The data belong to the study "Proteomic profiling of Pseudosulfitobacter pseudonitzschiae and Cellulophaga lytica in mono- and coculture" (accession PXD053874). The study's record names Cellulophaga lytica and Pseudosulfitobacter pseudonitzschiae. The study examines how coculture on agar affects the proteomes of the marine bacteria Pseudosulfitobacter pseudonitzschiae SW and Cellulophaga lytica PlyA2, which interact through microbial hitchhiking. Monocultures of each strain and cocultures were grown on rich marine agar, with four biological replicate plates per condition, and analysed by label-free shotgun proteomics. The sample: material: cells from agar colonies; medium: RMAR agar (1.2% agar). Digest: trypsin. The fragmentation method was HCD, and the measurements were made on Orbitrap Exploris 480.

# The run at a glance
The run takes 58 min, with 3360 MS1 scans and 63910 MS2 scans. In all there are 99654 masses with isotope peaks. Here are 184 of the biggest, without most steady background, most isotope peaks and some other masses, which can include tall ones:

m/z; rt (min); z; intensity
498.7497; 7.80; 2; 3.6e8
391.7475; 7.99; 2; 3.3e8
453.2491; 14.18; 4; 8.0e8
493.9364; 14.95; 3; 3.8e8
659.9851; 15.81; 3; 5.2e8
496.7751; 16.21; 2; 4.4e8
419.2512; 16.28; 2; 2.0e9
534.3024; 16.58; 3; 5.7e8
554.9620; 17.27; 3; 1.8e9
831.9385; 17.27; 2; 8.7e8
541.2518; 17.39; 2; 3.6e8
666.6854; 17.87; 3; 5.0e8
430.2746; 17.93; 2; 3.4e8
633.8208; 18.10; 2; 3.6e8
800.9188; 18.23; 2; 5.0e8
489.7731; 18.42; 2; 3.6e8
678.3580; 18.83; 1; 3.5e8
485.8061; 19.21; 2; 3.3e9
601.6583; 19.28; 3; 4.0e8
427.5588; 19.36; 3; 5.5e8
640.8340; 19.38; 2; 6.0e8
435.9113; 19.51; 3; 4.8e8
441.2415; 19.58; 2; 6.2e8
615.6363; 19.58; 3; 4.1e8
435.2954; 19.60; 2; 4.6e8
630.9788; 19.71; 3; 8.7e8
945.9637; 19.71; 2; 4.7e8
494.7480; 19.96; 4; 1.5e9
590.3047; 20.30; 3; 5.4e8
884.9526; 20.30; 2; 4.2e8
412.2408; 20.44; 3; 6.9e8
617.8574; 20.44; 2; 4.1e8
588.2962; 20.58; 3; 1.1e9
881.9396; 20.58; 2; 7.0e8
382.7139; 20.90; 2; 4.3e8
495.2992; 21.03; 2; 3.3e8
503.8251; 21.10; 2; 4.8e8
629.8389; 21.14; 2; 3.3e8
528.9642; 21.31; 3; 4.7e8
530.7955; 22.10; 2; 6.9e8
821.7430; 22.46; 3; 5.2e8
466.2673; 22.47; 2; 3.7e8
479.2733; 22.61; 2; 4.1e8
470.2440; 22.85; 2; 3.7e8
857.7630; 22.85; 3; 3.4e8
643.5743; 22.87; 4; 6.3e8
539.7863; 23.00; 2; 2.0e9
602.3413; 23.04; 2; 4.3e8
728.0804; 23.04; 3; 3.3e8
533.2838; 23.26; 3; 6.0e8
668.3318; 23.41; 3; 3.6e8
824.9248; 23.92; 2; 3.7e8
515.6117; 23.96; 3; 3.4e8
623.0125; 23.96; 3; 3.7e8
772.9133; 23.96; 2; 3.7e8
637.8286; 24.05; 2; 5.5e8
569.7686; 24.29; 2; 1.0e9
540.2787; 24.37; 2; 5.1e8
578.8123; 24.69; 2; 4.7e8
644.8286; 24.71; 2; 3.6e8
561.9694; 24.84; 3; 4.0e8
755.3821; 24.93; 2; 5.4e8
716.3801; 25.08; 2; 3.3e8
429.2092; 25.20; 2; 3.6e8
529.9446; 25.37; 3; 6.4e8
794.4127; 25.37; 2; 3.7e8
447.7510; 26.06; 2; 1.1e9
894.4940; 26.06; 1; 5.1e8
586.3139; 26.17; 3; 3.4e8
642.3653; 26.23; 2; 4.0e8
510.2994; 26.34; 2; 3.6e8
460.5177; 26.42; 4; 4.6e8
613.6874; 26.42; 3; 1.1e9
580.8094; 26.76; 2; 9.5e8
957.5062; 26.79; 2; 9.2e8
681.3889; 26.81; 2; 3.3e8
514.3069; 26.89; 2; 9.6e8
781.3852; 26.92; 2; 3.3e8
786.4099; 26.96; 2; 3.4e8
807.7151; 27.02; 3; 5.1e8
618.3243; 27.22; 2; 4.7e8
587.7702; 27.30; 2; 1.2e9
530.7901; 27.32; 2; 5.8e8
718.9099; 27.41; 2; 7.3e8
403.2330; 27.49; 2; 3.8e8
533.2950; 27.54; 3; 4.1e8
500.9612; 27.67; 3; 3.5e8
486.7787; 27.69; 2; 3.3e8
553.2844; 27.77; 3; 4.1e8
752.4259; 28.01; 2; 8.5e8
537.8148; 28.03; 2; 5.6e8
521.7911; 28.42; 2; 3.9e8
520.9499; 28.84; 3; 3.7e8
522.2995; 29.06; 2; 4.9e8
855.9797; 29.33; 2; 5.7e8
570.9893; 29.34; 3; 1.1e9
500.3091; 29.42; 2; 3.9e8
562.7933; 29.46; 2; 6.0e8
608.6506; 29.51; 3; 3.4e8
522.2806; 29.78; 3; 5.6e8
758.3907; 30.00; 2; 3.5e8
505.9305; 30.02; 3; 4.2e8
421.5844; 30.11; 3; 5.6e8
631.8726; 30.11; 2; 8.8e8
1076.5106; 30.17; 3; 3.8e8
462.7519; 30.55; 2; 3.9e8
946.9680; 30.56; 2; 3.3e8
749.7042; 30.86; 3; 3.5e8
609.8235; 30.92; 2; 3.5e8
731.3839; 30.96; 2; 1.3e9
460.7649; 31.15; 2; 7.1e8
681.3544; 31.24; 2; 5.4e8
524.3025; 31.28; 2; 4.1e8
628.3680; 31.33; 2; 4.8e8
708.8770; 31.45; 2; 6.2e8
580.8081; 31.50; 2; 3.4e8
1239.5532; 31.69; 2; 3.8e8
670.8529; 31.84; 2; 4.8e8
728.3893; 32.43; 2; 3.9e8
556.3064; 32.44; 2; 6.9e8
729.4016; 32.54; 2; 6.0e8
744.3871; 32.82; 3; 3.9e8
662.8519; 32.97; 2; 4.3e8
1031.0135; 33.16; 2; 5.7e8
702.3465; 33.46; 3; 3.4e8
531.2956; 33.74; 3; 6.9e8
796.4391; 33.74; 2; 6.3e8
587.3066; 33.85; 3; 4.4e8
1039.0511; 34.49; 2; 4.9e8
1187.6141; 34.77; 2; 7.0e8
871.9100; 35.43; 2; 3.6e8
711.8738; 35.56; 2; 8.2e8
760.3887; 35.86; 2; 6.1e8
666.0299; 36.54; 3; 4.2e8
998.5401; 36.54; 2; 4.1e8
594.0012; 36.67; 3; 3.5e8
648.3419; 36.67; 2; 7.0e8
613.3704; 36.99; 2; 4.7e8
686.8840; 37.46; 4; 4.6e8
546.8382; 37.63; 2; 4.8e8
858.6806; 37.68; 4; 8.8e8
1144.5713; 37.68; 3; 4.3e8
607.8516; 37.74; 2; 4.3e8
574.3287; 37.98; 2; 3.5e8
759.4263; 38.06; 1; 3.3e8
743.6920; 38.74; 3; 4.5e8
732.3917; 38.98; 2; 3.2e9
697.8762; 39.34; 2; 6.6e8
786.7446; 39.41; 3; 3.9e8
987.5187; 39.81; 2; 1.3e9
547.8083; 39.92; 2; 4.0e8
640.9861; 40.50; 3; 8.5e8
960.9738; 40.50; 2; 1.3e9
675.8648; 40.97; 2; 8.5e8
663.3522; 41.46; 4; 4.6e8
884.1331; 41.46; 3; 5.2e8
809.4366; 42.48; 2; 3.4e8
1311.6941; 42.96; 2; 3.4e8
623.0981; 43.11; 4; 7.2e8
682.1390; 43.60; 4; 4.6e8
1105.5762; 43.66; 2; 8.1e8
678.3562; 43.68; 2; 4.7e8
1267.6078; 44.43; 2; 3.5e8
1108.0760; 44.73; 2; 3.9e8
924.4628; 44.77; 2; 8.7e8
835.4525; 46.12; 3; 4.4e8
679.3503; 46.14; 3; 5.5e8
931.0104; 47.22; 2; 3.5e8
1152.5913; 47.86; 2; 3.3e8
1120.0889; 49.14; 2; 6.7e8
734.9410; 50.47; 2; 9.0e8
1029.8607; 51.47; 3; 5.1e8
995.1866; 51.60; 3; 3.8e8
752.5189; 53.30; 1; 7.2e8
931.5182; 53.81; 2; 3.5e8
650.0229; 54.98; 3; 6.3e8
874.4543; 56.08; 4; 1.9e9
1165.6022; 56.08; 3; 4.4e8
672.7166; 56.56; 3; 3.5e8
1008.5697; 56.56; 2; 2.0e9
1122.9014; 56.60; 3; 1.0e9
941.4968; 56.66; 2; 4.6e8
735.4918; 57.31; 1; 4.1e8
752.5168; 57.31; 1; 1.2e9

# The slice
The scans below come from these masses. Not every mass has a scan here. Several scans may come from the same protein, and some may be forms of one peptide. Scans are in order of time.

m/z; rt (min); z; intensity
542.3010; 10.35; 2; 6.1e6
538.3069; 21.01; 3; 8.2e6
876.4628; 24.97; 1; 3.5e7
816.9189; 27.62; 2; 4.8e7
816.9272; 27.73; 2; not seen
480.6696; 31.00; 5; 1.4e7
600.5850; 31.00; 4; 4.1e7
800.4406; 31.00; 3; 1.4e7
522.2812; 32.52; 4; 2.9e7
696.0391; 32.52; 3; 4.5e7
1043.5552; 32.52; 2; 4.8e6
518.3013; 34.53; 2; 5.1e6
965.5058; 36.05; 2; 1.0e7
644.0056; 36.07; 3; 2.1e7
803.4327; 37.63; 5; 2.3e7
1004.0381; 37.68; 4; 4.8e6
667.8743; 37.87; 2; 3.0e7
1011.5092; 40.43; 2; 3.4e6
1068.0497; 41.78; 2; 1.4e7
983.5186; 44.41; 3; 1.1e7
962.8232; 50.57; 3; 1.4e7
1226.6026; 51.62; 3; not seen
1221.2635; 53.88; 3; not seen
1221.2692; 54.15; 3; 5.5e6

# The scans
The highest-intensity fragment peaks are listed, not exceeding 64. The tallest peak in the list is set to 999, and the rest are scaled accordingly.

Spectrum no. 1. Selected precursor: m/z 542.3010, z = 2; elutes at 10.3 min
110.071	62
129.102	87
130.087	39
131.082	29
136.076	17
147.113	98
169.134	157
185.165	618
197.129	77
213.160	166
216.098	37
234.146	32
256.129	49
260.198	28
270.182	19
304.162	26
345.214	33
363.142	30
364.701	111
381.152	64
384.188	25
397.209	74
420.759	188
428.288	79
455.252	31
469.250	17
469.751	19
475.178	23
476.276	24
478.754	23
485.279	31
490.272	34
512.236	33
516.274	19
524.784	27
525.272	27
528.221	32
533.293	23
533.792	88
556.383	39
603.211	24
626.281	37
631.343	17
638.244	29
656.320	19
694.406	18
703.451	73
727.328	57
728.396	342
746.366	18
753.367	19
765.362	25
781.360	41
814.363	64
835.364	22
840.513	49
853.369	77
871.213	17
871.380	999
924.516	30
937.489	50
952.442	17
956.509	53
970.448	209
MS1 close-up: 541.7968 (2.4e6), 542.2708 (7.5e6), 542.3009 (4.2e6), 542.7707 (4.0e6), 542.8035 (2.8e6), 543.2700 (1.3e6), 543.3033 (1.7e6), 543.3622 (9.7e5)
Call: NEHFKPALK 99%
Source protein: Dipeptidyl carboxypeptidase (Celly_2846, F0RBL3)
Fragment ions: 420.759: y7^2, 147.113: y1, 533.792: prec-17^2, 129.102: y1-18, 428.288: y4, 703.451: y6, 381.152: b3, 110.071: imm(H), 937.489: b8, 840.513: y7, 556.383: y5, 130.087: y1-17, 216.098: a2, 528.221: b4, 485.279: y8^2, 363.142: b3-18, 260.198: y2, 476.276: y8-18^2, 533.293: prec-18^2, 270.182: y5-17^2, 656.320: b5, 753.367: b6, 469.751: b8^2+i, 469.250: b8^2
Probable co-eluting peptide: IVGSTNDYSK (2+), giving 213.160: b2, 234.146: y2, 397.209: y3, 512.236: y4, 626.281: y5, 727.328: y6, 814.363: y7, 871.380: y8, 970.448: y9

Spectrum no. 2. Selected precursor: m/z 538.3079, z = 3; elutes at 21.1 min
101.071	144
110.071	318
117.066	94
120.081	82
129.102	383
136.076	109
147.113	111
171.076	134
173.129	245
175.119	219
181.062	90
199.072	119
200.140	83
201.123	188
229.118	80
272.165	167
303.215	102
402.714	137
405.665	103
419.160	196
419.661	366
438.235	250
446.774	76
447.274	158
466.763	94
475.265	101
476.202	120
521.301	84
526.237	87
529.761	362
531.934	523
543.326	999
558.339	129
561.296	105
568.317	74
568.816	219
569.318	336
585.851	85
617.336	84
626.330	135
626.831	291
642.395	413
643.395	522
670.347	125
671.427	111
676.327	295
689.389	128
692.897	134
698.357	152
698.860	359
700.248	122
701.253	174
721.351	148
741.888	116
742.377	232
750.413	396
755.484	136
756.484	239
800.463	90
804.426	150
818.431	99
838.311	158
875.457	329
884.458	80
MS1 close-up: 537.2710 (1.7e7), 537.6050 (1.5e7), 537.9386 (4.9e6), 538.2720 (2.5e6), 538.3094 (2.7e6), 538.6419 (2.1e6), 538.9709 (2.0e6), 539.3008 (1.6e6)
Call: IDVDKNKELAQALR 90%
Source protein: Thioredoxin domain-containing protein (Celly_1848, F0RCH4)
Fragment ions: 750.413: y13^2, 175.119: y1, 201.123: a2, 101.071: imm(Q), 692.897: y12^2, 558.339: y5, 671.427: y6, 800.463: y7, 585.851: y10^2, 229.118: b2

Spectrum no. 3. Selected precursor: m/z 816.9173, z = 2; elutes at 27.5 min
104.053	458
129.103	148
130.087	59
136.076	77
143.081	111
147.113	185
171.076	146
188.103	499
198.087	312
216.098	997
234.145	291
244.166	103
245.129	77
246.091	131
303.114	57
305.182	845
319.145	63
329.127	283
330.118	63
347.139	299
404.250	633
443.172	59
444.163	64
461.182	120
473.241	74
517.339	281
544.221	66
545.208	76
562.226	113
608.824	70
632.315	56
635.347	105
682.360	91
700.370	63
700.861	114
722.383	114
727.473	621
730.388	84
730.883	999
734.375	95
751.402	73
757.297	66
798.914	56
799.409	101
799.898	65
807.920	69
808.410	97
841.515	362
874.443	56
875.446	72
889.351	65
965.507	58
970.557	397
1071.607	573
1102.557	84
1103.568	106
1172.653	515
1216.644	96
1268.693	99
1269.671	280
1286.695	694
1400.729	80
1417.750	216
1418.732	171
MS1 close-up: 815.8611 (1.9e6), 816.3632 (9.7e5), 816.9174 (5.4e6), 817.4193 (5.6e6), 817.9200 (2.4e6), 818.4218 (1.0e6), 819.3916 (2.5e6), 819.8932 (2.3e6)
Call: NTMNTTENPLLVASK 99%
Source protein: Dipeptidyl carboxypeptidase (Celly_2846, F0RBL3)
Fragment ions: 216.098: b2, 305.182: y3, 1286.695: y12, 404.250: y4, 727.473: y7, 1071.607: y10, 1172.653: y11, 188.103: a2, 104.053: imm(M), 970.557: y9, 841.515: y8, 198.087: b2-18, 347.139: b3, 234.145: y2, 329.127: b3-18, 517.339: y5, 1269.671: y12-17, 147.113: y1, 129.103: y1-18, 246.091: internal MN, 461.182: b4, 700.861: y13-17^2, 562.226: b5, 1268.693: y12-18, 808.410: prec-17^2, 545.208: b5-17, 807.920: prec-18^2, 544.221: b5-18, 319.145: a3, 700.370: y13-18^2, 443.172: b4-18, 130.087: y1-17

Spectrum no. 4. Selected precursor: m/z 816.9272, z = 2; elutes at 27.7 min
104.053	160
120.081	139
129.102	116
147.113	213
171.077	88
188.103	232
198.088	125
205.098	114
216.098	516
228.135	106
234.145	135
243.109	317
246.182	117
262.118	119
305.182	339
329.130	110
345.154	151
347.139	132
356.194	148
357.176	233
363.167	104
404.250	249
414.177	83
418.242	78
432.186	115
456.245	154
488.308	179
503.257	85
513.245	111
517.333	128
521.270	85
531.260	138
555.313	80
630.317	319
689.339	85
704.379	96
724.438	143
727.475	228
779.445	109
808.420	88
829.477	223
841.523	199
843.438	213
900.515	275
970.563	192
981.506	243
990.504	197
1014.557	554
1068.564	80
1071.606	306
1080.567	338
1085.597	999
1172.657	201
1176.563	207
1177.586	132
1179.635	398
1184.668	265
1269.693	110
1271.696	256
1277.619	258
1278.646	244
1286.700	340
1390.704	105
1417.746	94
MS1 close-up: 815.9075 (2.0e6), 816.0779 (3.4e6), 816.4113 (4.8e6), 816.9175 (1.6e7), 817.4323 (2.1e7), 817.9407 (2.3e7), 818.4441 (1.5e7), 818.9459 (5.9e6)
Same precursor as scan 3 and at about the same time. Shared peaks include scan 3's y4, y5, y7, y8, y9, y10, y11 and y12.
Call: NTMNTTENPLLVASK 90%
Source protein: Dipeptidyl carboxypeptidase (Celly_2846, F0RBL3)
Fragment ions: 216.098: b2, 1286.700: y12, 305.182: y3, 1071.606: y10, 404.250: y4, 188.103: a2, 727.475: y7, 147.113: y1, 1172.657: y11, 841.523: y8, 970.563: y9, 104.053: imm(M), 234.145: y2, 347.139: b3, 517.333: y5, 198.088: b2-18, 129.102: y1-18, 329.130: b3-18, 1417.746: y13

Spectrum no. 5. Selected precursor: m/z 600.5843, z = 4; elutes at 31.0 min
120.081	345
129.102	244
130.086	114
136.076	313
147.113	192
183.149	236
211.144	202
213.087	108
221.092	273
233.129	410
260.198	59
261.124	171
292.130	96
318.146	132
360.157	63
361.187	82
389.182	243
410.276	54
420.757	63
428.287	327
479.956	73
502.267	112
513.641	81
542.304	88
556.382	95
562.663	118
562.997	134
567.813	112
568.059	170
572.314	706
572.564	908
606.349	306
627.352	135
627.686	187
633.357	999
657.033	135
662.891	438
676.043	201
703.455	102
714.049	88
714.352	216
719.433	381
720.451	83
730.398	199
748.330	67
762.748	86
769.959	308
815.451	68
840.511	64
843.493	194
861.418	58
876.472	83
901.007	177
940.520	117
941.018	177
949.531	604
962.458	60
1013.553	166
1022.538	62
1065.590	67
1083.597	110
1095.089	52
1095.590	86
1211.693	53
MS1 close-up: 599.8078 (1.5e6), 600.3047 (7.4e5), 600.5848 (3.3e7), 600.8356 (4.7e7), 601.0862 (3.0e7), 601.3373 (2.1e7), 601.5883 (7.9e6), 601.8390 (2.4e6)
Relative to scan 1, the neutral mass is about 1315.72 Da heavier. Shared peaks include scan 1's y1, y2, y4, y5, y6, y7 and y7^2.
Call: LPYGAPDFTLIKNEHFKPALK 99%
Source protein: Dipeptidyl carboxypeptidase (Celly_2846, F0RBL3)
Fragment ions: 633.357: y16^3, 572.564: y20^4+i, 572.314: y20^4, 949.531: y16^2, 662.891: y11^2, 233.129: internal PY-28, 719.433: y12^2, 120.081: imm(F), 428.287: y4, 136.076: imm(Y), 769.959: y13^2, 606.349: y10^2, 221.092: internal YG, 129.102: y1-18, 389.182: internal PYGA, 183.149: a2, 714.352: b7, 211.144: b2, 676.043: y18^3, 730.398: y19^3, 843.493: y14^2, 147.113: y1, 941.018: y16-17^2, 901.007: y15^2, 261.124: internal PY, 1013.553: y18^2, 657.033: y17^3, 562.997: y14^3+i, 318.146: internal PYG, 562.663: y14^3, 940.520: y16-18^2, 130.086: y1-17, 502.267: b5, 1083.597: y9, 213.087: internal PD, 703.455: y6, 292.130: internal YGA, 556.382: y5, 714.049: b19^3, 542.304: y9^2, 762.748: y20^3, 1095.590: y19^2+i, 513.641: y13^3, 479.956: y12^3, 1065.590: y9-18, 840.511: y7, 420.757: y7^2, 360.157: internal PDF, 962.458: b9, 260.198: y2, 861.418: b8, 410.276: y4-18, 1211.693: y10, 1095.089: y19^2

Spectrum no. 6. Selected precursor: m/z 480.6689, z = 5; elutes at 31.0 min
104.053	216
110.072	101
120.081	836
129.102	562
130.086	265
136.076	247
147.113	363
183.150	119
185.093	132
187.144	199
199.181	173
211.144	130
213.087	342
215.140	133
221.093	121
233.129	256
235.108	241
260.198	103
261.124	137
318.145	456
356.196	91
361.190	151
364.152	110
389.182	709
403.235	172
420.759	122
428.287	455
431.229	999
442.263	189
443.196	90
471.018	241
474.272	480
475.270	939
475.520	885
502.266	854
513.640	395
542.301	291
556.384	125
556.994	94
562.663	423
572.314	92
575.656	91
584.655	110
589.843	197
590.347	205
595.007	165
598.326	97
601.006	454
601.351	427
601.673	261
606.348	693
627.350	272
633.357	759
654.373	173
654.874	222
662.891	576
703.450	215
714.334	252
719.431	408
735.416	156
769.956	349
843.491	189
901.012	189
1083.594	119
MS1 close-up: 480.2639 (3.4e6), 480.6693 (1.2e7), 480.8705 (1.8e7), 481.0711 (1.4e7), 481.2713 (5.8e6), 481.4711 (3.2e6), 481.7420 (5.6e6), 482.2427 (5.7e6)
The same neutral mass as scan 5, in a different charge state and at about the same time. Shared peaks include that scan's y11^2, y12^2, y13^2, y13^3, y14^2, y14^3, y15^2 and y16^3.
Call: LPYGAPDFTLIKNEHFKPALK 99%
Source protein: Dipeptidyl carboxypeptidase (Celly_2846, F0RBL3)
Fragment ions: 431.229: b4, 502.266: b5, 120.081: imm(F), 633.357: y16^3, 389.182: internal PYGA, 606.348: y10^2, 662.891: y11^2, 129.102: y1-18, 474.272: a5, 318.145: internal PYG, 428.287: y4, 601.006: y15^3, 562.663: y14^3, 719.431: y12^2, 513.640: y13^3, 147.113: y1, 769.956: y13^2, 213.087: internal PD, 542.301: y9^2, 130.086: y1-17, 233.129: internal PY-28, 136.076: imm(Y), 654.874: y11-17^2+i, 703.450: y6, 187.144: internal TL-28, 442.263: y11^3, 843.491: y14^2, 901.012: y15^2, 654.373: y11-17^2, 403.235: a4, 261.124: internal PY, 215.140: internal TL, 185.093: internal PD-28, 211.144: b2, 556.384: y5, 420.759: y7^2, 221.093: internal YG, 1083.594: y9, 183.150: a2, 364.152: internal DFT, 260.198: y2, 110.072: imm(H), 356.196: b3-18

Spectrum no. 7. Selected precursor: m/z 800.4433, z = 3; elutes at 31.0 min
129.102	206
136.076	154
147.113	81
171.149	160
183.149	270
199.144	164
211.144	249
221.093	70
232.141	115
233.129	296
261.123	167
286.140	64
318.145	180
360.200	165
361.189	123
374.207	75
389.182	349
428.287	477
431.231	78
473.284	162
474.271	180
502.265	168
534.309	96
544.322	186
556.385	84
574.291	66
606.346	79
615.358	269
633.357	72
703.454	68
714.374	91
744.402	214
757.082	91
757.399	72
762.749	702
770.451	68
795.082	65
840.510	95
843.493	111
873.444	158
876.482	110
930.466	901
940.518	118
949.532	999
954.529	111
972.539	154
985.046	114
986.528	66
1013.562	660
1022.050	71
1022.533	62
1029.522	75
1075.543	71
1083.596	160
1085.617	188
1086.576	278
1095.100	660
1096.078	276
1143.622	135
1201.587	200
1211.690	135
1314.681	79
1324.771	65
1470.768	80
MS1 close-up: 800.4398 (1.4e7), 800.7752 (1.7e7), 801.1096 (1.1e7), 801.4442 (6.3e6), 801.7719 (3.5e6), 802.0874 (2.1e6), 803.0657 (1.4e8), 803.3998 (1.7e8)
The same neutral mass as scan 5, in a different charge state and at about the same time. The peaks in common include scan 5's y9, y10, y10^2, y14^2, y16^2, y18^2, y19^2 and y20^3.
Call: LPYGAPDFTLIKNEHFKPALK 99%
Source protein: Dipeptidyl carboxypeptidase (Celly_2846, F0RBL3)
Fragment ions: 949.532: y16^2, 762.749: y20^3, 1013.562: y18^2, 1095.100: y19^2, 428.287: y4, 389.182: internal PYGA, 233.129: internal PY-28, 1086.576: y19-17^2, 183.149: a2, 211.144: b2, 129.102: y1-18, 318.145: internal PYG, 474.271: a5, 502.265: b5, 261.123: internal PY, 1083.596: y9, 136.076: imm(Y), 1211.690: y10, 1143.622: y20^2, 940.518: y16-18^2, 985.046: y17^2, 843.493: y14^2, 840.510: y7, 556.385: y5, 147.113: y1, 606.346: y10^2, 431.231: b4, 374.207: b3, 1075.543: b10, 221.093: internal YG, 703.454: y6, 574.291: internal PDFTL, 986.528: b17^2, 1324.771: y11

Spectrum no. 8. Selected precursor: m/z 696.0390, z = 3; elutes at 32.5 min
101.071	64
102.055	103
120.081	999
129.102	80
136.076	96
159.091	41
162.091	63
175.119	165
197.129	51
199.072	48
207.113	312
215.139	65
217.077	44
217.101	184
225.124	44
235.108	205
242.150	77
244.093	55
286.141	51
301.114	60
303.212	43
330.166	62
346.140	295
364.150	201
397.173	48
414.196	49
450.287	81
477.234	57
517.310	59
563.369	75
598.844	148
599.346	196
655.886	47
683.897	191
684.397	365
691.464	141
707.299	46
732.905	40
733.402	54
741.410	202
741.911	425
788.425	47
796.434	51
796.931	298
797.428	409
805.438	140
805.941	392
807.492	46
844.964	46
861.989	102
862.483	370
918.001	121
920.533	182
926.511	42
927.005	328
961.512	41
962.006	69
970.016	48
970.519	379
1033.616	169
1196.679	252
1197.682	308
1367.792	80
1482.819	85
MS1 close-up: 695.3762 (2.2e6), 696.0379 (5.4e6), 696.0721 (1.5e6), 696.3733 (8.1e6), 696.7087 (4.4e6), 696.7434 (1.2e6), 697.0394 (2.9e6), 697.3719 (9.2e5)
Call: FSELQDGIYLNDKLFKR 99%
Source protein: Dipeptidyl carboxypeptidase (Celly_2846, F0RBL3)
Fragment ions: 120.081: imm(F), 797.428: y13-17^2+i, 207.113: a2, 1197.682: y9+i, 796.931: y13-17^2, 346.140: b3-18, 1196.679: y9, 235.108: b2, 741.410: y12^2, 364.150: b3, 599.346: y9^2+i, 683.897: y11^2, 217.101: b2-18, 920.533: y7, 1033.616: y8, 175.119: y1, 598.844: y9^2, 691.464: y5, 805.438: y13^2, 918.001: y15-17^2, 102.055: imm(E), 861.989: y14^2, 136.076: imm(Y), 450.287: y3, 242.150: internal LQ, 563.369: y4, 962.006: y16-17^2+i, 101.071: imm(Q), 330.166: internal SEL, 301.114: internal QDG, 517.310: y8^2, 477.234: b4, 244.093: internal QD, 733.402: y12-17^2+i, 796.434: y13-18^2, 286.141: internal DGI, 414.196: internal LQDG, 970.016: y16^2, 303.212: y2, 926.511: y15^2, 961.512: y16-17^2, 732.905: y12-17^2

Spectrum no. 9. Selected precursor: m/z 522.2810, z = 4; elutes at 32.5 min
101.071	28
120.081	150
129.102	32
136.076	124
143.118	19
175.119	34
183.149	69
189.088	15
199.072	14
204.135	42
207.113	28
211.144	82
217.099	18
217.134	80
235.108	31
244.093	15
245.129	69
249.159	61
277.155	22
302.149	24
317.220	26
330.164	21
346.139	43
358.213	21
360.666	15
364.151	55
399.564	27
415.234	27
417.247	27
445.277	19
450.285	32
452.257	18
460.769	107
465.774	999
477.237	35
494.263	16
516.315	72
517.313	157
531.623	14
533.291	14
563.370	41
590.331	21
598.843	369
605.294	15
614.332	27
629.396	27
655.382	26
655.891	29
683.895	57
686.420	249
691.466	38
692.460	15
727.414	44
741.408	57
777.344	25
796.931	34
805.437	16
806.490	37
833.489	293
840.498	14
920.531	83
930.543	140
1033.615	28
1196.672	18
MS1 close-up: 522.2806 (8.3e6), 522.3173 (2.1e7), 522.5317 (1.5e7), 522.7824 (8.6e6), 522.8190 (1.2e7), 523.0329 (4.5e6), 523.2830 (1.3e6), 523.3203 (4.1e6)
Same neutral mass as scan 8, at another charge and at about the same time. Recurring here: that scan's y7, y8, y8^2, y9, y9^2, y11^2, y12^2 and y13^2.
Call: FSELQDGIYLNDKLFKR 99%
Source protein: Dipeptidyl carboxypeptidase (Celly_2846, F0RBL3)
Fragment ions: 598.843: y9^2, 517.313: y8^2, 120.081: imm(F), 136.076: imm(Y), 460.769: y7^2, 920.531: y7, 217.134: y3-17^2, 249.159: internal IY-28, 683.895: y11^2, 741.408: y12^2, 364.151: b3, 346.139: b3-18, 563.370: y4, 691.466: y5, 806.490: y6, 477.237: b4, 796.931: y13-17^2, 175.119: y1, 450.285: y3, 235.108: b2, 207.113: a2, 1033.615: y8, 101.071: imm(Q), 399.564: y9^3, 655.382: y10^2, 777.344: b7, 277.155: internal IY, 330.164: internal SEL, 590.331: y9-17^2, 452.257: y7-17^2, 217.099: b2-18, 1196.672: y9, 805.437: y13^2, 244.093: internal QD, 605.294: b5
Probable co-eluting peptide: IPFGIAQIGK (2+), giving 204.135: y2, 211.144: b2, 317.220: y3, 358.213: b3, 415.234: b4, 445.277: y4, 516.315: y5, 629.396: y6, 686.420: y7, 727.414: b7, 833.489: y8, 840.498: b8, 930.543: y9

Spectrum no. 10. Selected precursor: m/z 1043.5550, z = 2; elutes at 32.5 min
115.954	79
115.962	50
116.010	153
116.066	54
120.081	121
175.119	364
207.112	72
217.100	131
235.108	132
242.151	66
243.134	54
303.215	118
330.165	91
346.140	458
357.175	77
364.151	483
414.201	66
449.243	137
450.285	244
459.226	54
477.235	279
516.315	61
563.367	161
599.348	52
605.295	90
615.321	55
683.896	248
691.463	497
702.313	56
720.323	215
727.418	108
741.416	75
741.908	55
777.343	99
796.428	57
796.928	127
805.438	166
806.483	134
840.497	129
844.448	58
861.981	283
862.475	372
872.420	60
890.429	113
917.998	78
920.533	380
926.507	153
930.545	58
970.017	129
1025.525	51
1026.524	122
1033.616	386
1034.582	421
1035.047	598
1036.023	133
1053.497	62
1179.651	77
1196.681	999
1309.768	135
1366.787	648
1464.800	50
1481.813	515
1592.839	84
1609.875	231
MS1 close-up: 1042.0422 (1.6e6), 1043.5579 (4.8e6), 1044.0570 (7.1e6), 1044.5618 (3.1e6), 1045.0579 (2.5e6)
Same neutral mass as scan 8, in a different charge state and at about the same time. Recurring here: scan 8's y8, y9, y11^2, y12^2, y13^2, y14^2, y15^2 and y16^2.
Call: FSELQDGIYLNDKLFKR 99%
Source protein: Dipeptidyl carboxypeptidase (Celly_2846, F0RBL3)
Fragment ions: 1196.681: y9, 1366.787: y11, 1035.047: prec-17^2, 1481.813: y12, 691.463: y5, 364.151: b3, 346.140: b3-18, 1033.616: y8, 920.533: y7, 862.475: y14^2+i, 175.119: y1, 861.981: y14^2, 477.235: b4, 683.896: y11^2, 450.285: y3, 1609.875: y13, 720.323: b6, 805.438: y13^2, 563.367: y4, 926.507: y15^2, 449.243: a4, 1309.768: y10, 806.483: y6, 235.108: b2, 217.100: b2-18, 970.017: y16^2, 796.928: y13-17^2, 120.081: imm(F), 303.215: y2, 890.429: b8, 777.343: b7, 330.165: internal SEL, 605.295: b5, 1592.839: y13-17, 917.998: y15-17^2, 357.175: internal LQD, 1179.651: y9-17, 741.416: y12^2, 207.112: a2, 414.201: internal LQDG, 242.151: internal LQ, 1053.497: b9, 872.420: b8-18, 796.428: y13-18^2, 702.313: b6-18, 243.134: internal EL, 459.226: b4-18, 1464.800: y12-17

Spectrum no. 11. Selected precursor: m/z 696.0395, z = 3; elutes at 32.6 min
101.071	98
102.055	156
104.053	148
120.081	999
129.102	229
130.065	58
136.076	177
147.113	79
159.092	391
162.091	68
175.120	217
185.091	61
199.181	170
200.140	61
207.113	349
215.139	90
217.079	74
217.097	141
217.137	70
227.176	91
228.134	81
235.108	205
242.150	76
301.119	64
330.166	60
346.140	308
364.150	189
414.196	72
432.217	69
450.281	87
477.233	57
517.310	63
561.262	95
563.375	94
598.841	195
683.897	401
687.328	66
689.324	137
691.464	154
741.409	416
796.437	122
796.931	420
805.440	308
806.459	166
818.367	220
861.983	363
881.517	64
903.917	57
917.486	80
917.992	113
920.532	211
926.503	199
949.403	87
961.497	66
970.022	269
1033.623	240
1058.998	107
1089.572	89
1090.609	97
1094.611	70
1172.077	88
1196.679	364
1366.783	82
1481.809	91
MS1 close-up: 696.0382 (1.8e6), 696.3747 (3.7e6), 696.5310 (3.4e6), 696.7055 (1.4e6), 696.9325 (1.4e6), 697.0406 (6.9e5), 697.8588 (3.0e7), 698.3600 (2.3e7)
The same neutral mass as scan 10, in a different charge state and at about the same time. Shared peaks include that scan's y11, y11^2, y12, y12^2, y13^2, y14^2, y15^2 and y16^2.
Call: FSELQDGIYLNDKLFKR 99%
Source protein: Dipeptidyl carboxypeptidase (Celly_2846, F0RBL3)
Fragment ions: 120.081: imm(F), 796.931: y13-17^2, 741.409: y12^2, 683.897: y11^2, 1196.679: y9, 861.983: y14^2, 207.113: a2, 346.140: b3-18, 805.440: y13^2, 970.022: y16^2, 1033.623: y8, 175.120: y1, 920.532: y7, 235.108: b2, 926.503: y15^2, 598.841: y9^2, 364.150: b3, 136.076: imm(Y), 102.055: imm(E), 691.464: y5, 217.097: b2-18, 796.437: y13-18^2, 917.992: y15-17^2, 101.071: imm(Q), 563.375: y4, 1481.809: y12, 450.281: y3, 1366.783: y11, 228.134: internal LN, 917.486: y15-18^2, 242.150: internal LQ, 414.196: internal LQDG, 961.497: y16-17^2, 517.310: y8^2, 200.140: internal LN-28, 330.166: internal SEL, 477.233: b4

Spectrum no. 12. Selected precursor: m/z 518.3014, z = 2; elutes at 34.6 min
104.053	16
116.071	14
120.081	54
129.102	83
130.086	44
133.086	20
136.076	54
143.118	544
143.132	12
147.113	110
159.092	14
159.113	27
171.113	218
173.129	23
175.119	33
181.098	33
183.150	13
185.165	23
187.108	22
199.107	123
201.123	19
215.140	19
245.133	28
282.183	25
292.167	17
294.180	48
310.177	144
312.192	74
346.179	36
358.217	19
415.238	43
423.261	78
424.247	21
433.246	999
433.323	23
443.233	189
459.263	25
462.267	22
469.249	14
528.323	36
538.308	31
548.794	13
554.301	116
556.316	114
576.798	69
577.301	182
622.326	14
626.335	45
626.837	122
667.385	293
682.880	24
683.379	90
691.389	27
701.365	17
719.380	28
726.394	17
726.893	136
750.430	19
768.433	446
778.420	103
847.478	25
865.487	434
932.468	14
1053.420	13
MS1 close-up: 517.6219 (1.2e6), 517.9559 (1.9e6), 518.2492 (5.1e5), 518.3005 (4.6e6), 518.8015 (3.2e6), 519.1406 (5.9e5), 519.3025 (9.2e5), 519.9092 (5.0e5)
Call: GLPTLMIYK 99%
Source protein: Thioredoxin domain-containing protein (Celly_1848, F0RCH4)
Fragment ions: 433.246: y7^2, 143.118: a2, 768.433: y6, 865.487: y7, 667.385: y5, 171.113: b2, 443.233: internal PTLM, 310.177: y2, 199.107: internal PT, 554.301: y4, 556.316: internal PTLMI, 147.113: y1, 129.102: y1-18, 423.261: y3, 312.192: internal LPT, 136.076: imm(Y), 294.180: internal LPT-18, 130.086: y1-17, 346.179: internal TLM, 181.098: internal PT-18, 245.133: internal LM, 719.380: internal PTLMIY, 459.263: internal TLMI, 847.478: y7-18, 750.430: y6-18, 215.140: internal TL, 358.217: internal LMI, 292.167: y2-18, 104.053: imm(M)

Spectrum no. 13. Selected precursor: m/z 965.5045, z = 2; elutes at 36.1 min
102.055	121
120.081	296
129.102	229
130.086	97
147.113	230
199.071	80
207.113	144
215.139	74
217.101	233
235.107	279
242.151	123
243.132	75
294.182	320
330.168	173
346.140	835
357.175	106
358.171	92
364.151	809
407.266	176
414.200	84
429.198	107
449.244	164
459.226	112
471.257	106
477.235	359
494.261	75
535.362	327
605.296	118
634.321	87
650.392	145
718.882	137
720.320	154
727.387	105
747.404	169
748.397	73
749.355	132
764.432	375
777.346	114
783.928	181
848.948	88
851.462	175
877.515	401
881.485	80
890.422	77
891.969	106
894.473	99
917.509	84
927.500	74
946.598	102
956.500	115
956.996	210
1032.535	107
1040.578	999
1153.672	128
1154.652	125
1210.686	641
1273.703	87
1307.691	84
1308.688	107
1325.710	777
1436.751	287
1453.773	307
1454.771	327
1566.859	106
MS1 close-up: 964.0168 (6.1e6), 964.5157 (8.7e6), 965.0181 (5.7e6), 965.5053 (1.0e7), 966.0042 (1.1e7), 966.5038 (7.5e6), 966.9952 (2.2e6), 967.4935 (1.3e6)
Against scan 9, this peptide measures about 156.10 Da lighter. Shared peaks include that scan's b2, b3, b4, b5 and b7. Shifted by that mass: that scan's y3 to 294.182 (y2 here), y4 to 407.266 (y3 here), y5 to 535.362 (y4 here), y6 to 650.392 (y5 here), y7 to 764.432 (y6 here).
Call: FSELQDGIYLNDKLFK 99%
Source protein: Dipeptidyl carboxypeptidase (Celly_2846, F0RBL3)
Fragment ions: 1040.578: y8, 346.140: b3-18, 364.151: b3, 1325.710: y11, 1210.686: y10, 877.515: y7, 764.432: y6, 477.235: b4, 1454.771: y12+i, 535.362: y4, 294.182: y2, 1453.773: y12, 120.081: imm(F), 1436.751: y12-17, 235.107: b2, 217.101: b2-18, 147.113: y1, 129.102: y1-18, 956.996: prec-17^2, 783.928: y13^2, 407.266: y3, 330.168: internal SEL, 747.404: y6-17, 720.320: b6, 650.392: y5, 207.113: a2, 718.882: y12-17^2, 1153.672: y9, 242.151: internal LQ, 102.055: imm(E), 605.296: b5, 956.500: prec-18^2, 777.346: b7, 459.226: b4-18, 1308.688: y11-17, 471.257: internal LNDK, 1566.859: y13, 891.969: y15^2, 357.175: internal LQD, 727.387: y12^2, 130.086: y1-17, 358.171: internal NDK, 1307.691: y11-18, 414.200: internal LQDG, 890.422: b8

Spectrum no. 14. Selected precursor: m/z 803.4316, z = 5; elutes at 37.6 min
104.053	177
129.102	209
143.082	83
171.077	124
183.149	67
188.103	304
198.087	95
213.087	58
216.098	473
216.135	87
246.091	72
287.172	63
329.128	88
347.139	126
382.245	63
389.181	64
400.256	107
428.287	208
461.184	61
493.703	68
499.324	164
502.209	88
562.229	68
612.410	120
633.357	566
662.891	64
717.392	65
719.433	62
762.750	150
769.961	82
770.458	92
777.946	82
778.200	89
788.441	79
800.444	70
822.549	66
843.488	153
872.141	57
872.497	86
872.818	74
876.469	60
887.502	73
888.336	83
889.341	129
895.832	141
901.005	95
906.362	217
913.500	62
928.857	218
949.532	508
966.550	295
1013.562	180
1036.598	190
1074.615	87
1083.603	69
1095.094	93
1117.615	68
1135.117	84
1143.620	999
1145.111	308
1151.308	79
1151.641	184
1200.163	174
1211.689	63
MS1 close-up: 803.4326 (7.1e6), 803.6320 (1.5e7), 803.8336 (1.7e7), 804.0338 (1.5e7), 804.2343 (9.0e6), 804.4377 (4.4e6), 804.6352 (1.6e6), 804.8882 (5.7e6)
Compared with scan 6, this peptide measures about 1613.81 Da heavier. Recurring here: that scan's y4, y9, y11^2, y12^2, y13^2, y14^2, y15^2 and y16^3.
Call: NTMNTTENPLLVASKLPYGAPDFTLIKNEHFKPALK 99%
Source protein: Dipeptidyl carboxypeptidase (Celly_2846, F0RBL3)
Fragment ions: 1143.620: y20^2, 633.357: y16^3, 949.532: y16^2, 216.098: b2, 188.103: a2, 966.550: y26^3, 928.857: y25^3, 906.362: b8, 129.102: y1-18, 428.287: y4, 1036.598: y28^3, 1151.641: y31^3+i, 1013.562: y18^2, 104.053: imm(M), 1200.163: y21^2, 843.488: y14^2, 762.750: y20^3, 895.832: y24^3, 889.341: b8-17, 347.139: b3, 400.256: internal ASKL, 198.087: b2-18, 901.005: y15^2, 1095.094: y19^2, 770.458: y13^2+i, 329.128: b3-18, 1074.615: y29^3, 216.135: internal SK, 1135.117: y20-17^2, 769.961: y13^2, 1151.308: y31^3, 246.091: internal MN, 800.444: y21^3, 1083.603: y9, 562.229: b5, 1117.615: y30^3, 389.181: internal PYGA, 662.891: y11^2, 287.172: internal ASK, 1211.689: y10, 719.433: y12^2, 461.184: b4, 213.087: internal PD

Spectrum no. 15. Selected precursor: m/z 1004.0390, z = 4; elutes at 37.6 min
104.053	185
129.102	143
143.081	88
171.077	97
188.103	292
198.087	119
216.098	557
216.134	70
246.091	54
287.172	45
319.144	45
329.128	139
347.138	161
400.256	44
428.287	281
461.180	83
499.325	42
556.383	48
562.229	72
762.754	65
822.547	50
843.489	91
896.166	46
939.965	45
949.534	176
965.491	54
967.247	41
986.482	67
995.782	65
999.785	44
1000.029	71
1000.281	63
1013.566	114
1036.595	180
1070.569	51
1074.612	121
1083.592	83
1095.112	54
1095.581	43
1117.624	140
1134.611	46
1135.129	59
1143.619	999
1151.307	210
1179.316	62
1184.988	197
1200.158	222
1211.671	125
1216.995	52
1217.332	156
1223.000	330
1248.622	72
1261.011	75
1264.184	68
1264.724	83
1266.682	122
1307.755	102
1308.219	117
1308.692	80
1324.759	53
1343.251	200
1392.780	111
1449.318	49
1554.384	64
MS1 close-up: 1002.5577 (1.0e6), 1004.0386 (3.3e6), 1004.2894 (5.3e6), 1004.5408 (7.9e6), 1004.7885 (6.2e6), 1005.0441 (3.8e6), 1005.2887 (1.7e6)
The same neutral mass as scan 14, at another charge and at about the same time. The peaks in common include scan 14's y18^2, y20^2, y20^3, y21^2, y28^3, y29^3, y30^3 and y31^3.
Call: NTMNTTENPLLVASKLPYGAPDFTLIKNEHFKPALK 99%
Source protein: Dipeptidyl carboxypeptidase (Celly_2846, F0RBL3)
Fragment ions: 1143.619: y20^2, 216.098: b2, 1223.000: y33^3, 188.103: a2, 428.287: y4, 1200.158: y21^2, 1151.307: y31^3, 1343.251: y24^2, 1184.988: y32^3, 104.053: imm(M), 1036.595: y28^3, 949.534: y16^2, 347.138: b3, 129.102: y1-18, 1117.624: y30^3, 329.128: b3-18, 1266.682: y34^3, 1074.612: y29^3, 198.087: b2-18, 1013.566: y18^2, 1392.780: y25^2, 1307.755: y11-17, 843.489: y14^2, 461.180: b4, 1083.592: y9, 562.229: b5, 1000.029: prec-17^4+i, 216.134: internal SK, 762.754: y20^3, 1554.384: y28^2, 1000.281: prec-17^4+2i, 246.091: internal MN, 1324.759: y11, 1449.318: y26^2, 556.383: y5, 1134.611: y20-18^2, 319.144: a3, 287.172: internal ASK, 400.256: internal ASKL, 999.785: prec-17^4

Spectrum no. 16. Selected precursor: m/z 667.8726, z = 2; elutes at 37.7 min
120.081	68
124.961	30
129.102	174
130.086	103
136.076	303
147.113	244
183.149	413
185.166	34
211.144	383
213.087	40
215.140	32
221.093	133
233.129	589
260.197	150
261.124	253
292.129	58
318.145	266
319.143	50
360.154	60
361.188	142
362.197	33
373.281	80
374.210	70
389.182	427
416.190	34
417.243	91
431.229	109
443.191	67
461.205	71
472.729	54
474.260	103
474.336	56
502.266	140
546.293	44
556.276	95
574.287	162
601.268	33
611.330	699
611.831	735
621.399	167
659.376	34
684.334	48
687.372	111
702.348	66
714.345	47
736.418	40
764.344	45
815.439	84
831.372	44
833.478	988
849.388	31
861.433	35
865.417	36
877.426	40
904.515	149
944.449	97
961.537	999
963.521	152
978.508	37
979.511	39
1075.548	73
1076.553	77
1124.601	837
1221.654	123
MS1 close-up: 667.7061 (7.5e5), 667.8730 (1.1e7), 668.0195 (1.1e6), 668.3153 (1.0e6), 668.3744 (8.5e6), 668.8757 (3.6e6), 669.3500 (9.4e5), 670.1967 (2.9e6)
Compared with scan 7, the neutral mass is about 1064.58 Da lighter. Recurring here: scan 7's b2, b3, b4, b5, b10 and y1. Moved by the same mass, divided by the ion's charge: that scan's y11 to 260.197 (y2 here), y16^2 to 417.243 (y7^2 here), y20^2 to 611.330 (y11^2 here).
Call: LPYGAPDFTLIK 99%
Source protein: Dipeptidyl carboxypeptidase (Celly_2846, F0RBL3)
Fragment ions: 961.537: y9, 833.478: y7, 1124.601: y10, 611.831: y11^2+i, 611.330: y11^2, 233.129: internal PY-28, 389.182: internal PYGA, 183.149: a2, 211.144: b2, 136.076: imm(Y), 318.145: internal PYG, 261.124: internal PY, 147.113: y1, 129.102: y1-18, 621.399: y5, 574.287: internal PDFTL, 260.197: y2, 904.515: y8, 502.266: b5, 221.093: internal YG, 1221.654: y11, 687.372: internal PDFTLI, 431.229: b4, 130.086: y1-17, 944.449: b9-18, 417.243: y7^2, 373.281: y3, 1076.553: b10+i, 1075.548: b10, 461.205: internal PDFT, 374.210: b3, 120.081: imm(F), 360.154: internal PDF, 292.129: internal YGA, 714.345: b7, 213.087: internal PD, 736.418: y6, 215.140: internal TL

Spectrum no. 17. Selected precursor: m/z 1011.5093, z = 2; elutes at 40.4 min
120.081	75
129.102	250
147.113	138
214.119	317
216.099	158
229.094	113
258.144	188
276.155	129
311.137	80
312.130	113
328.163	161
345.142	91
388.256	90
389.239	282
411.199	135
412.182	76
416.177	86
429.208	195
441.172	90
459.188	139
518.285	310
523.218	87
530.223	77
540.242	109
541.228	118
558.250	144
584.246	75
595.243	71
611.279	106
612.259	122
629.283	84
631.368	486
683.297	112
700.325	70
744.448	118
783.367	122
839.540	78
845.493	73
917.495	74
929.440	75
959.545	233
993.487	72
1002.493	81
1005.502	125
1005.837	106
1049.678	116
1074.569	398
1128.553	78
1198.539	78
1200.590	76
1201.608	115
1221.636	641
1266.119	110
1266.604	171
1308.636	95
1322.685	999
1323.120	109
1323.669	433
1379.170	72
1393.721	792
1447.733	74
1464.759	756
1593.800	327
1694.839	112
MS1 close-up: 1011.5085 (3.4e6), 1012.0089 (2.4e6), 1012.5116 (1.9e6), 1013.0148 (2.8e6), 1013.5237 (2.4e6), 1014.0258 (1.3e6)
Call: VNNTEAATFDNTILELEK 99%
Source protein: Dipeptidyl carboxypeptidase (Celly_2846, F0RBL3)
Fragment ions: 1322.685: y11, 1393.721: y12, 1464.759: y13, 1221.636: y10, 631.368: y5, 1074.569: y9, 1593.800: y14, 214.119: b2, 518.285: y4, 389.239: y3, 129.102: y1-18, 959.545: y8, 429.208: b4, 258.144: y2-18, 328.163: b3, 216.099: internal NT, 558.250: b5, 147.113: y1, 411.199: b4-18, 276.155: y2, 783.367: b8-18, 612.259: b6-17, 541.228: b5-17, 744.448: y6, 229.094: internal NN, 683.297: b7-17, 1694.839: y15, 540.242: b5-18, 611.279: b6-18, 345.142: internal NTE, 416.177: internal NTEA, 629.283: b6, 1002.493: prec-18^2, 311.137: b3-17, 412.182: b4-17, 120.081: imm(F), 1447.733: y13-17, 845.493: y7, 700.325: b7

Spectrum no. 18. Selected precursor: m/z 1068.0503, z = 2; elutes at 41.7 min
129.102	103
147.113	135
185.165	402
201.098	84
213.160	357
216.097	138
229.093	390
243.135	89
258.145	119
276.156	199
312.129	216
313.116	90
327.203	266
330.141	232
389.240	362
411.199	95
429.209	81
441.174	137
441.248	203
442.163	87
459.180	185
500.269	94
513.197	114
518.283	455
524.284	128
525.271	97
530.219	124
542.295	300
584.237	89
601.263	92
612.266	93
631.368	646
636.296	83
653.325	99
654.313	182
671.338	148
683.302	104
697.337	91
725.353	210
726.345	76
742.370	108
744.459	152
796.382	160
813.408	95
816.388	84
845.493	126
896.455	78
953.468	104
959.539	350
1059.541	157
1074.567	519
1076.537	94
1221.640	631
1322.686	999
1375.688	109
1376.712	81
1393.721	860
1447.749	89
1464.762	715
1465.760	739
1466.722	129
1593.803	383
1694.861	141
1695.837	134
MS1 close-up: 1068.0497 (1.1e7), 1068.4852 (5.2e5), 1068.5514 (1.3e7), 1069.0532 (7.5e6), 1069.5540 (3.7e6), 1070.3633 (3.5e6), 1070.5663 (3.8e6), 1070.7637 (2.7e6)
Relative to scan 17, this peptide measures about 113.08 Da heavier. Shared peaks include scan 17's y8, y9, y10, y11, y12, y13, y14 and y15. Shifted by that mass: that scan's b2 to 327.203 (b3 here), b3 to 441.248 (b4 here), b4 to 542.295 (b5 here), b5 to 671.338 (b6 here), b6 to 742.370 (b7 here).
Call: IVNNTEAATFDNTILELEK 99%
Source protein: Dipeptidyl carboxypeptidase (Celly_2846, F0RBL3)
Fragment ions: 1322.686: y11, 1393.721: y12, 1465.760: y13+i, 1464.762: y13, 631.368: y5, 1221.640: y10, 1074.567: y9, 518.283: y4, 185.165: a2, 229.093: internal NN, 1593.803: y14, 389.240: y3, 213.160: b2, 959.539: y8, 542.295: b5, 327.203: b3, 330.141: internal NNT, 312.129: internal NNT-18, 725.353: b7-17, 441.248: b4, 276.156: y2, 654.313: b6-17, 796.382: b8-17, 1059.541: prec-17^2, 744.459: y6, 671.338: b6, 1694.861: y15, 216.097: internal NT, 147.113: y1, 524.284: b5-18, 845.493: y7, 258.145: y2-18, 742.370: b7, 953.468: y17-17^2, 129.102: y1-18, 653.325: b6-18, 525.271: b5-17, 813.408: b8, 500.269: y4-18, 243.135: internal LE, 201.098: internal NN-28, 429.209: internal VNNT, 896.455: b9-18

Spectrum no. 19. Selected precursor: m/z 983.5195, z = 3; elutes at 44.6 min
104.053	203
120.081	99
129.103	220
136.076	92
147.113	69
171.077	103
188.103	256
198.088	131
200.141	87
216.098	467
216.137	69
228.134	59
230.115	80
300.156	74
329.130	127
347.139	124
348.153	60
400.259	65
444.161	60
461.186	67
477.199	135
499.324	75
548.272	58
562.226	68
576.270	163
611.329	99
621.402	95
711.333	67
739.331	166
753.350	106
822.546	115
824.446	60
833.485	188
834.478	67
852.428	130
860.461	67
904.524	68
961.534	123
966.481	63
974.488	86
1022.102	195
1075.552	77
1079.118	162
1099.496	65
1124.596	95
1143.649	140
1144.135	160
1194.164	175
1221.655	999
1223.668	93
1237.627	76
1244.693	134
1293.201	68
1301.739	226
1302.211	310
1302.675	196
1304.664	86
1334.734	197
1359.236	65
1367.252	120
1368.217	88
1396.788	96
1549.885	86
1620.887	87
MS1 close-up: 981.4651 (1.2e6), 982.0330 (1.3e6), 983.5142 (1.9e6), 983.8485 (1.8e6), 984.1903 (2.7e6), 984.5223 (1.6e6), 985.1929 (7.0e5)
Against scan 14, this peptide measures about 1064.58 Da lighter. Recurring here: scan 14's b2, b3, b4 and b5. Moved by the same mass, divided by the ion's charge: that scan's y20^2 to 611.329 (y11^2 here).
Call: NTMNTTENPLLVASKLPYGAPDFTLIK 99%
Source protein: Dipeptidyl carboxypeptidase (Celly_2846, F0RBL3)
Fragment ions: 1221.655: y11, 216.098: b2, 188.103: a2, 129.103: y1-18, 104.053: imm(M), 1334.734: y12, 1022.102: y19^2, 833.485: y7, 1194.164: y22^2, 1079.118: y20^2, 1143.649: y21^2, 1244.693: y23^2, 198.088: b2-18, 329.130: b3-18, 347.139: b3, 961.534: y9, 1367.252: y25^2, 120.081: imm(F), 611.329: y11^2, 621.402: y5, 1124.596: y10, 136.076: imm(Y), 1620.887: y15, 1549.885: y14, 216.137: internal SK, 147.113: y1, 904.524: y8, 1293.201: y24-17^2, 562.226: b5, 461.186: b4, 400.259: internal ASKL, 444.161: b4-17

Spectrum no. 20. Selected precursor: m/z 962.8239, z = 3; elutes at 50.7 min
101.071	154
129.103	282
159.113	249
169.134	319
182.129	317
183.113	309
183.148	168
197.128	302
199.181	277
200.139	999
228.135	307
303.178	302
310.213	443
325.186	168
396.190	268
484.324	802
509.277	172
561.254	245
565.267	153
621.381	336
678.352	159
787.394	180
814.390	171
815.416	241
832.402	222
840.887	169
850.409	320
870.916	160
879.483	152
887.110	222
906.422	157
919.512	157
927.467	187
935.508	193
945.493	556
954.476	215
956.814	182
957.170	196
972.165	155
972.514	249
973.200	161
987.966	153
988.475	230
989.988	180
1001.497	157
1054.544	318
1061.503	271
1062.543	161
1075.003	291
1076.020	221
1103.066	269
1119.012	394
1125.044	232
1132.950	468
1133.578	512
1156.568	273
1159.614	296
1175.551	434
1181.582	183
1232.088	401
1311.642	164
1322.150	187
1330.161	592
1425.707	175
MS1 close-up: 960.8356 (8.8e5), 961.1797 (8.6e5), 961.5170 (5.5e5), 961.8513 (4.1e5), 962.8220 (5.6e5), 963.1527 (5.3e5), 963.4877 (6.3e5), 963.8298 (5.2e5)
Call: QVPVLLDFYAEWNEQSSQMHPVLR 90%
Source protein: Thioredoxin domain-containing protein (Celly_1848, F0RCH4)
Fragment ions: 200.139: a2, 484.324: y4, 1330.161: y22^2, 310.213: internal PVL, 1175.551: y19^2, 1232.088: y20^2, 1119.012: y18^2, 621.381: y5, 1054.544: y9, 228.135: b2, 1061.503: y17^2, 988.475: y16^2+i, 887.110: y22^3, 956.814: prec-18^3, 1425.707: y12, 325.186: b3, 1311.642: y11, 870.916: y14^2, 906.422: y15^2, 101.071: a1, 987.966: y16^2

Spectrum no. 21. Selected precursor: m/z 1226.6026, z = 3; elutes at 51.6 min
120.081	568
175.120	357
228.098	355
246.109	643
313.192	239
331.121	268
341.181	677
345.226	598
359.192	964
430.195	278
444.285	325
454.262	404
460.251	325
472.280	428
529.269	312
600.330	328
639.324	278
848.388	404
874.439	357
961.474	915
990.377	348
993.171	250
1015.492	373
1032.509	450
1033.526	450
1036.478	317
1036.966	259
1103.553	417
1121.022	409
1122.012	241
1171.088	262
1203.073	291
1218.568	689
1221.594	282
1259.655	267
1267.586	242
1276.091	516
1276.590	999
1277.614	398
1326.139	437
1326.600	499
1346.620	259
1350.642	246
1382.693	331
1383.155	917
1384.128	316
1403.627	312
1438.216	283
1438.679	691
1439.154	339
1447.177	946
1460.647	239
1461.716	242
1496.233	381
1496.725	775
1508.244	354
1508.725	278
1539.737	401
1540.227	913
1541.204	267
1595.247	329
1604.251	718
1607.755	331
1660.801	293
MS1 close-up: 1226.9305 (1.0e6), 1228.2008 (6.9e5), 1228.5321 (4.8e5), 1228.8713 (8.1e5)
Call: SGTLLQSVQNVFYGLTGAHTNDDLQAVQEEM(ox)APK 90%
Source protein: Dipeptidyl carboxypeptidase (Celly_2846, F0RBL3)
Fragment ions: 1276.590: y23^2+i, 359.192: b4, 1540.227: y28^2+i, 1496.725: y27^2+i, 341.181: b4-18, 246.109: b3, 120.081: imm(F), 1276.091: y23^2, 472.280: b5, 1121.022: y21^2, 848.388: y7, 454.262: b5-18, 1539.737: y28^2, 1496.233: y27^2, 228.098: b3-18, 1595.247: y29-17^2, 600.330: b6, 444.285: a5, 1259.655: y11, 1267.586: y23-17^2

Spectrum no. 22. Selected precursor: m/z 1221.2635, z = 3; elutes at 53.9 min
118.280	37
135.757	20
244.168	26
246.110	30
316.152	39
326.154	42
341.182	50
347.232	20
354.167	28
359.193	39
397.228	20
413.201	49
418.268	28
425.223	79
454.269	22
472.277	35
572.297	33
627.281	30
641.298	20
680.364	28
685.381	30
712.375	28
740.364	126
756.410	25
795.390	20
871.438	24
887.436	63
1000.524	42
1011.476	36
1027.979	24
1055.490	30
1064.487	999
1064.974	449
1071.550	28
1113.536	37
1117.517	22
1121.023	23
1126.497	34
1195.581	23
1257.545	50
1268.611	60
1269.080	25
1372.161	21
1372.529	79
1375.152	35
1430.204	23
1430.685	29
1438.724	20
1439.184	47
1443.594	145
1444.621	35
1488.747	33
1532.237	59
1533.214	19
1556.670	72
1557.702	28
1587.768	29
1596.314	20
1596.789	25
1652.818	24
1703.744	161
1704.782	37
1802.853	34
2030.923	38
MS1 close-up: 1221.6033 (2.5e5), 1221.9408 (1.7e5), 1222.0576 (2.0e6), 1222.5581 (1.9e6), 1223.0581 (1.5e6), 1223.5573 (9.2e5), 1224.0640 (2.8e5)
Compared with scan 21, the neutral mass is about 16.02 Da lighter. Recurring here: that scan's b3, b4 and b5.
Call: SGTLLQSVQNVFYGLTGAHTNDDLQAVQEEMAPK 60%
Source protein: Dipeptidyl carboxypeptidase (Celly_2846, F0RBL3), if the peptide is right
Fragment ions: 341.182: b4-18, 359.193: b4, 1113.536: y10-17, 472.277: b5, 246.110: b3, 244.168: y2, 1027.979: y19^2, 454.269: b5-18

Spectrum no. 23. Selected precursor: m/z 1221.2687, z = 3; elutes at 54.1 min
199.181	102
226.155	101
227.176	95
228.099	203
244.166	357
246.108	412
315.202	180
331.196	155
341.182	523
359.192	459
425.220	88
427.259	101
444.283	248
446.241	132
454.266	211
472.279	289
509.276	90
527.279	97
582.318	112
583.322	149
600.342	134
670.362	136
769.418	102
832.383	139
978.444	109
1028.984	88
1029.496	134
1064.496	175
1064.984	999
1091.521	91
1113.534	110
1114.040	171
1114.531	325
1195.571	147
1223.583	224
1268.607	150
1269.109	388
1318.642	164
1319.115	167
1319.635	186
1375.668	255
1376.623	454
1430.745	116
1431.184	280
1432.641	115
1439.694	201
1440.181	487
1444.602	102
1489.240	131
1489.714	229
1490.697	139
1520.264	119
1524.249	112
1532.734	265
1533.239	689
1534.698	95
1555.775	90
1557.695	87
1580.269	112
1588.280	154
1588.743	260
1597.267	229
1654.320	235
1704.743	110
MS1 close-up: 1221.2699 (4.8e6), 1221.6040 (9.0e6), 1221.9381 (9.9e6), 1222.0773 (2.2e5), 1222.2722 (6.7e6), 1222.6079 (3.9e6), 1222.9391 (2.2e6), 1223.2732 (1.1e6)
Against scan 21, this peptide measures about 16.00 Da lighter. The peaks in common include that scan's b3, b4, b5 and b6. Shifted by that mass: scan 21's y7 to 832.383.
Call: SGTLLQSVQNVFYGLTGAHTNDDLQAVQEEMAPK 60%
Source protein: Dipeptidyl carboxypeptidase (Celly_2846, F0RBL3), if the peptide is right
Fragment ions: 341.182: b4-18, 359.192: b4, 246.108: b3, 244.166: y2, 472.279: b5, 444.283: a5, 454.266: b5-18, 228.099: b3-18, 315.202: y3, 331.196: a4, 832.383: y7, 600.342: b6, 446.241: y4, 582.318: b6-18, 1113.534: y10-17, 769.418: b8-17, 226.155: y2-18

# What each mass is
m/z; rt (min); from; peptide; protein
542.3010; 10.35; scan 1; NEHFKPALK; Dipeptidyl carboxypeptidase (F0RBL3)
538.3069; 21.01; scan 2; IDVDKNKELAQALR; Thioredoxin domain-containing protein (F0RCH4)
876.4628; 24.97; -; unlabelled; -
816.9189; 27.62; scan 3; NTMNTTENPLLVASK; Dipeptidyl carboxypeptidase (F0RBL3)
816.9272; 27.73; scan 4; NTMNTTENPLLVASK; Dipeptidyl carboxypeptidase (F0RBL3)
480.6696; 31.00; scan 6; LPYGAPDFTLIKNEHFKPALK; Dipeptidyl carboxypeptidase (F0RBL3)
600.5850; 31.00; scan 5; LPYGAPDFTLIKNEHFKPALK; Dipeptidyl carboxypeptidase (F0RBL3)
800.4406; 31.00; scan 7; LPYGAPDFTLIKNEHFKPALK; Dipeptidyl carboxypeptidase (F0RBL3)
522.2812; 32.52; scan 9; FSELQDGIYLNDKLFKR; Dipeptidyl carboxypeptidase (F0RBL3)
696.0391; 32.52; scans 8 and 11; FSELQDGIYLNDKLFKR; Dipeptidyl carboxypeptidase (F0RBL3)
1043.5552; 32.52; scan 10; FSELQDGIYLNDKLFKR; Dipeptidyl carboxypeptidase (F0RBL3)
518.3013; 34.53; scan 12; GLPTLMIYK; Thioredoxin domain-containing protein (F0RCH4)
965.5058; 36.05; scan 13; FSELQDGIYLNDKLFK; Dipeptidyl carboxypeptidase (F0RBL3)
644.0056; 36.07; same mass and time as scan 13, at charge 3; FSELQDGIYLNDKLFK; Dipeptidyl carboxypeptidase (F0RBL3)
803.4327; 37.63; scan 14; NTMNTTENPLLVASKLPYGAPDFTLIKNEHFKPALK; Dipeptidyl carboxypeptidase (F0RBL3)
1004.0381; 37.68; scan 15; NTMNTTENPLLVASKLPYGAPDFTLIKNEHFKPALK; Dipeptidyl carboxypeptidase (F0RBL3)
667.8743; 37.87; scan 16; LPYGAPDFTLIK; Dipeptidyl carboxypeptidase (F0RBL3)
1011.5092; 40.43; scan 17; VNNTEAATFDNTILELEK; Dipeptidyl carboxypeptidase (F0RBL3)
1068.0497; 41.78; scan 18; IVNNTEAATFDNTILELEK; Dipeptidyl carboxypeptidase (F0RBL3)
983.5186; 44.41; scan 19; NTMNTTENPLLVASKLPYGAPDFTLIK; Dipeptidyl carboxypeptidase (F0RBL3)
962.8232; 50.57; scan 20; QVPVLLDFYAEWNEQSSQMHPVLR; Thioredoxin domain-containing protein (F0RCH4)
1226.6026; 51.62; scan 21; SGTLLQSVQNVFYGLTGAHTNDDLQAVQEEM(ox)APK; Dipeptidyl carboxypeptidase (F0RBL3)
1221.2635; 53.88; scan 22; SGTLLQSVQNVFYGLTGAHTNDDLQAVQEEMAPK (uncertain); Dipeptidyl carboxypeptidase (F0RBL3), if the peptide is right
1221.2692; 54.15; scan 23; SGTLLQSVQNVFYGLTGAHTNDDLQAVQEEMAPK (uncertain); Dipeptidyl carboxypeptidase (F0RBL3), if the peptide is right

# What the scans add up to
- Scans 1, 3, 4, 5, 6, 7, 8, 9, 10, 11, 13, 14, 15, 16, 17, 18, 19 and 21: 11 peptides of Dipeptidyl carboxypeptidase (Celly_2846, F0RBL3). These scans cover residues 30-65 and 78-147 of its 707 residues. Scans 22 and 23 may belong here too.
- Scans 2, 12 and 20: 3 peptides of Thioredoxin domain-containing protein (Celly_1848, F0RCH4). These scans cover residues 11-34, 49-62 and 65-73 of its 98 residues.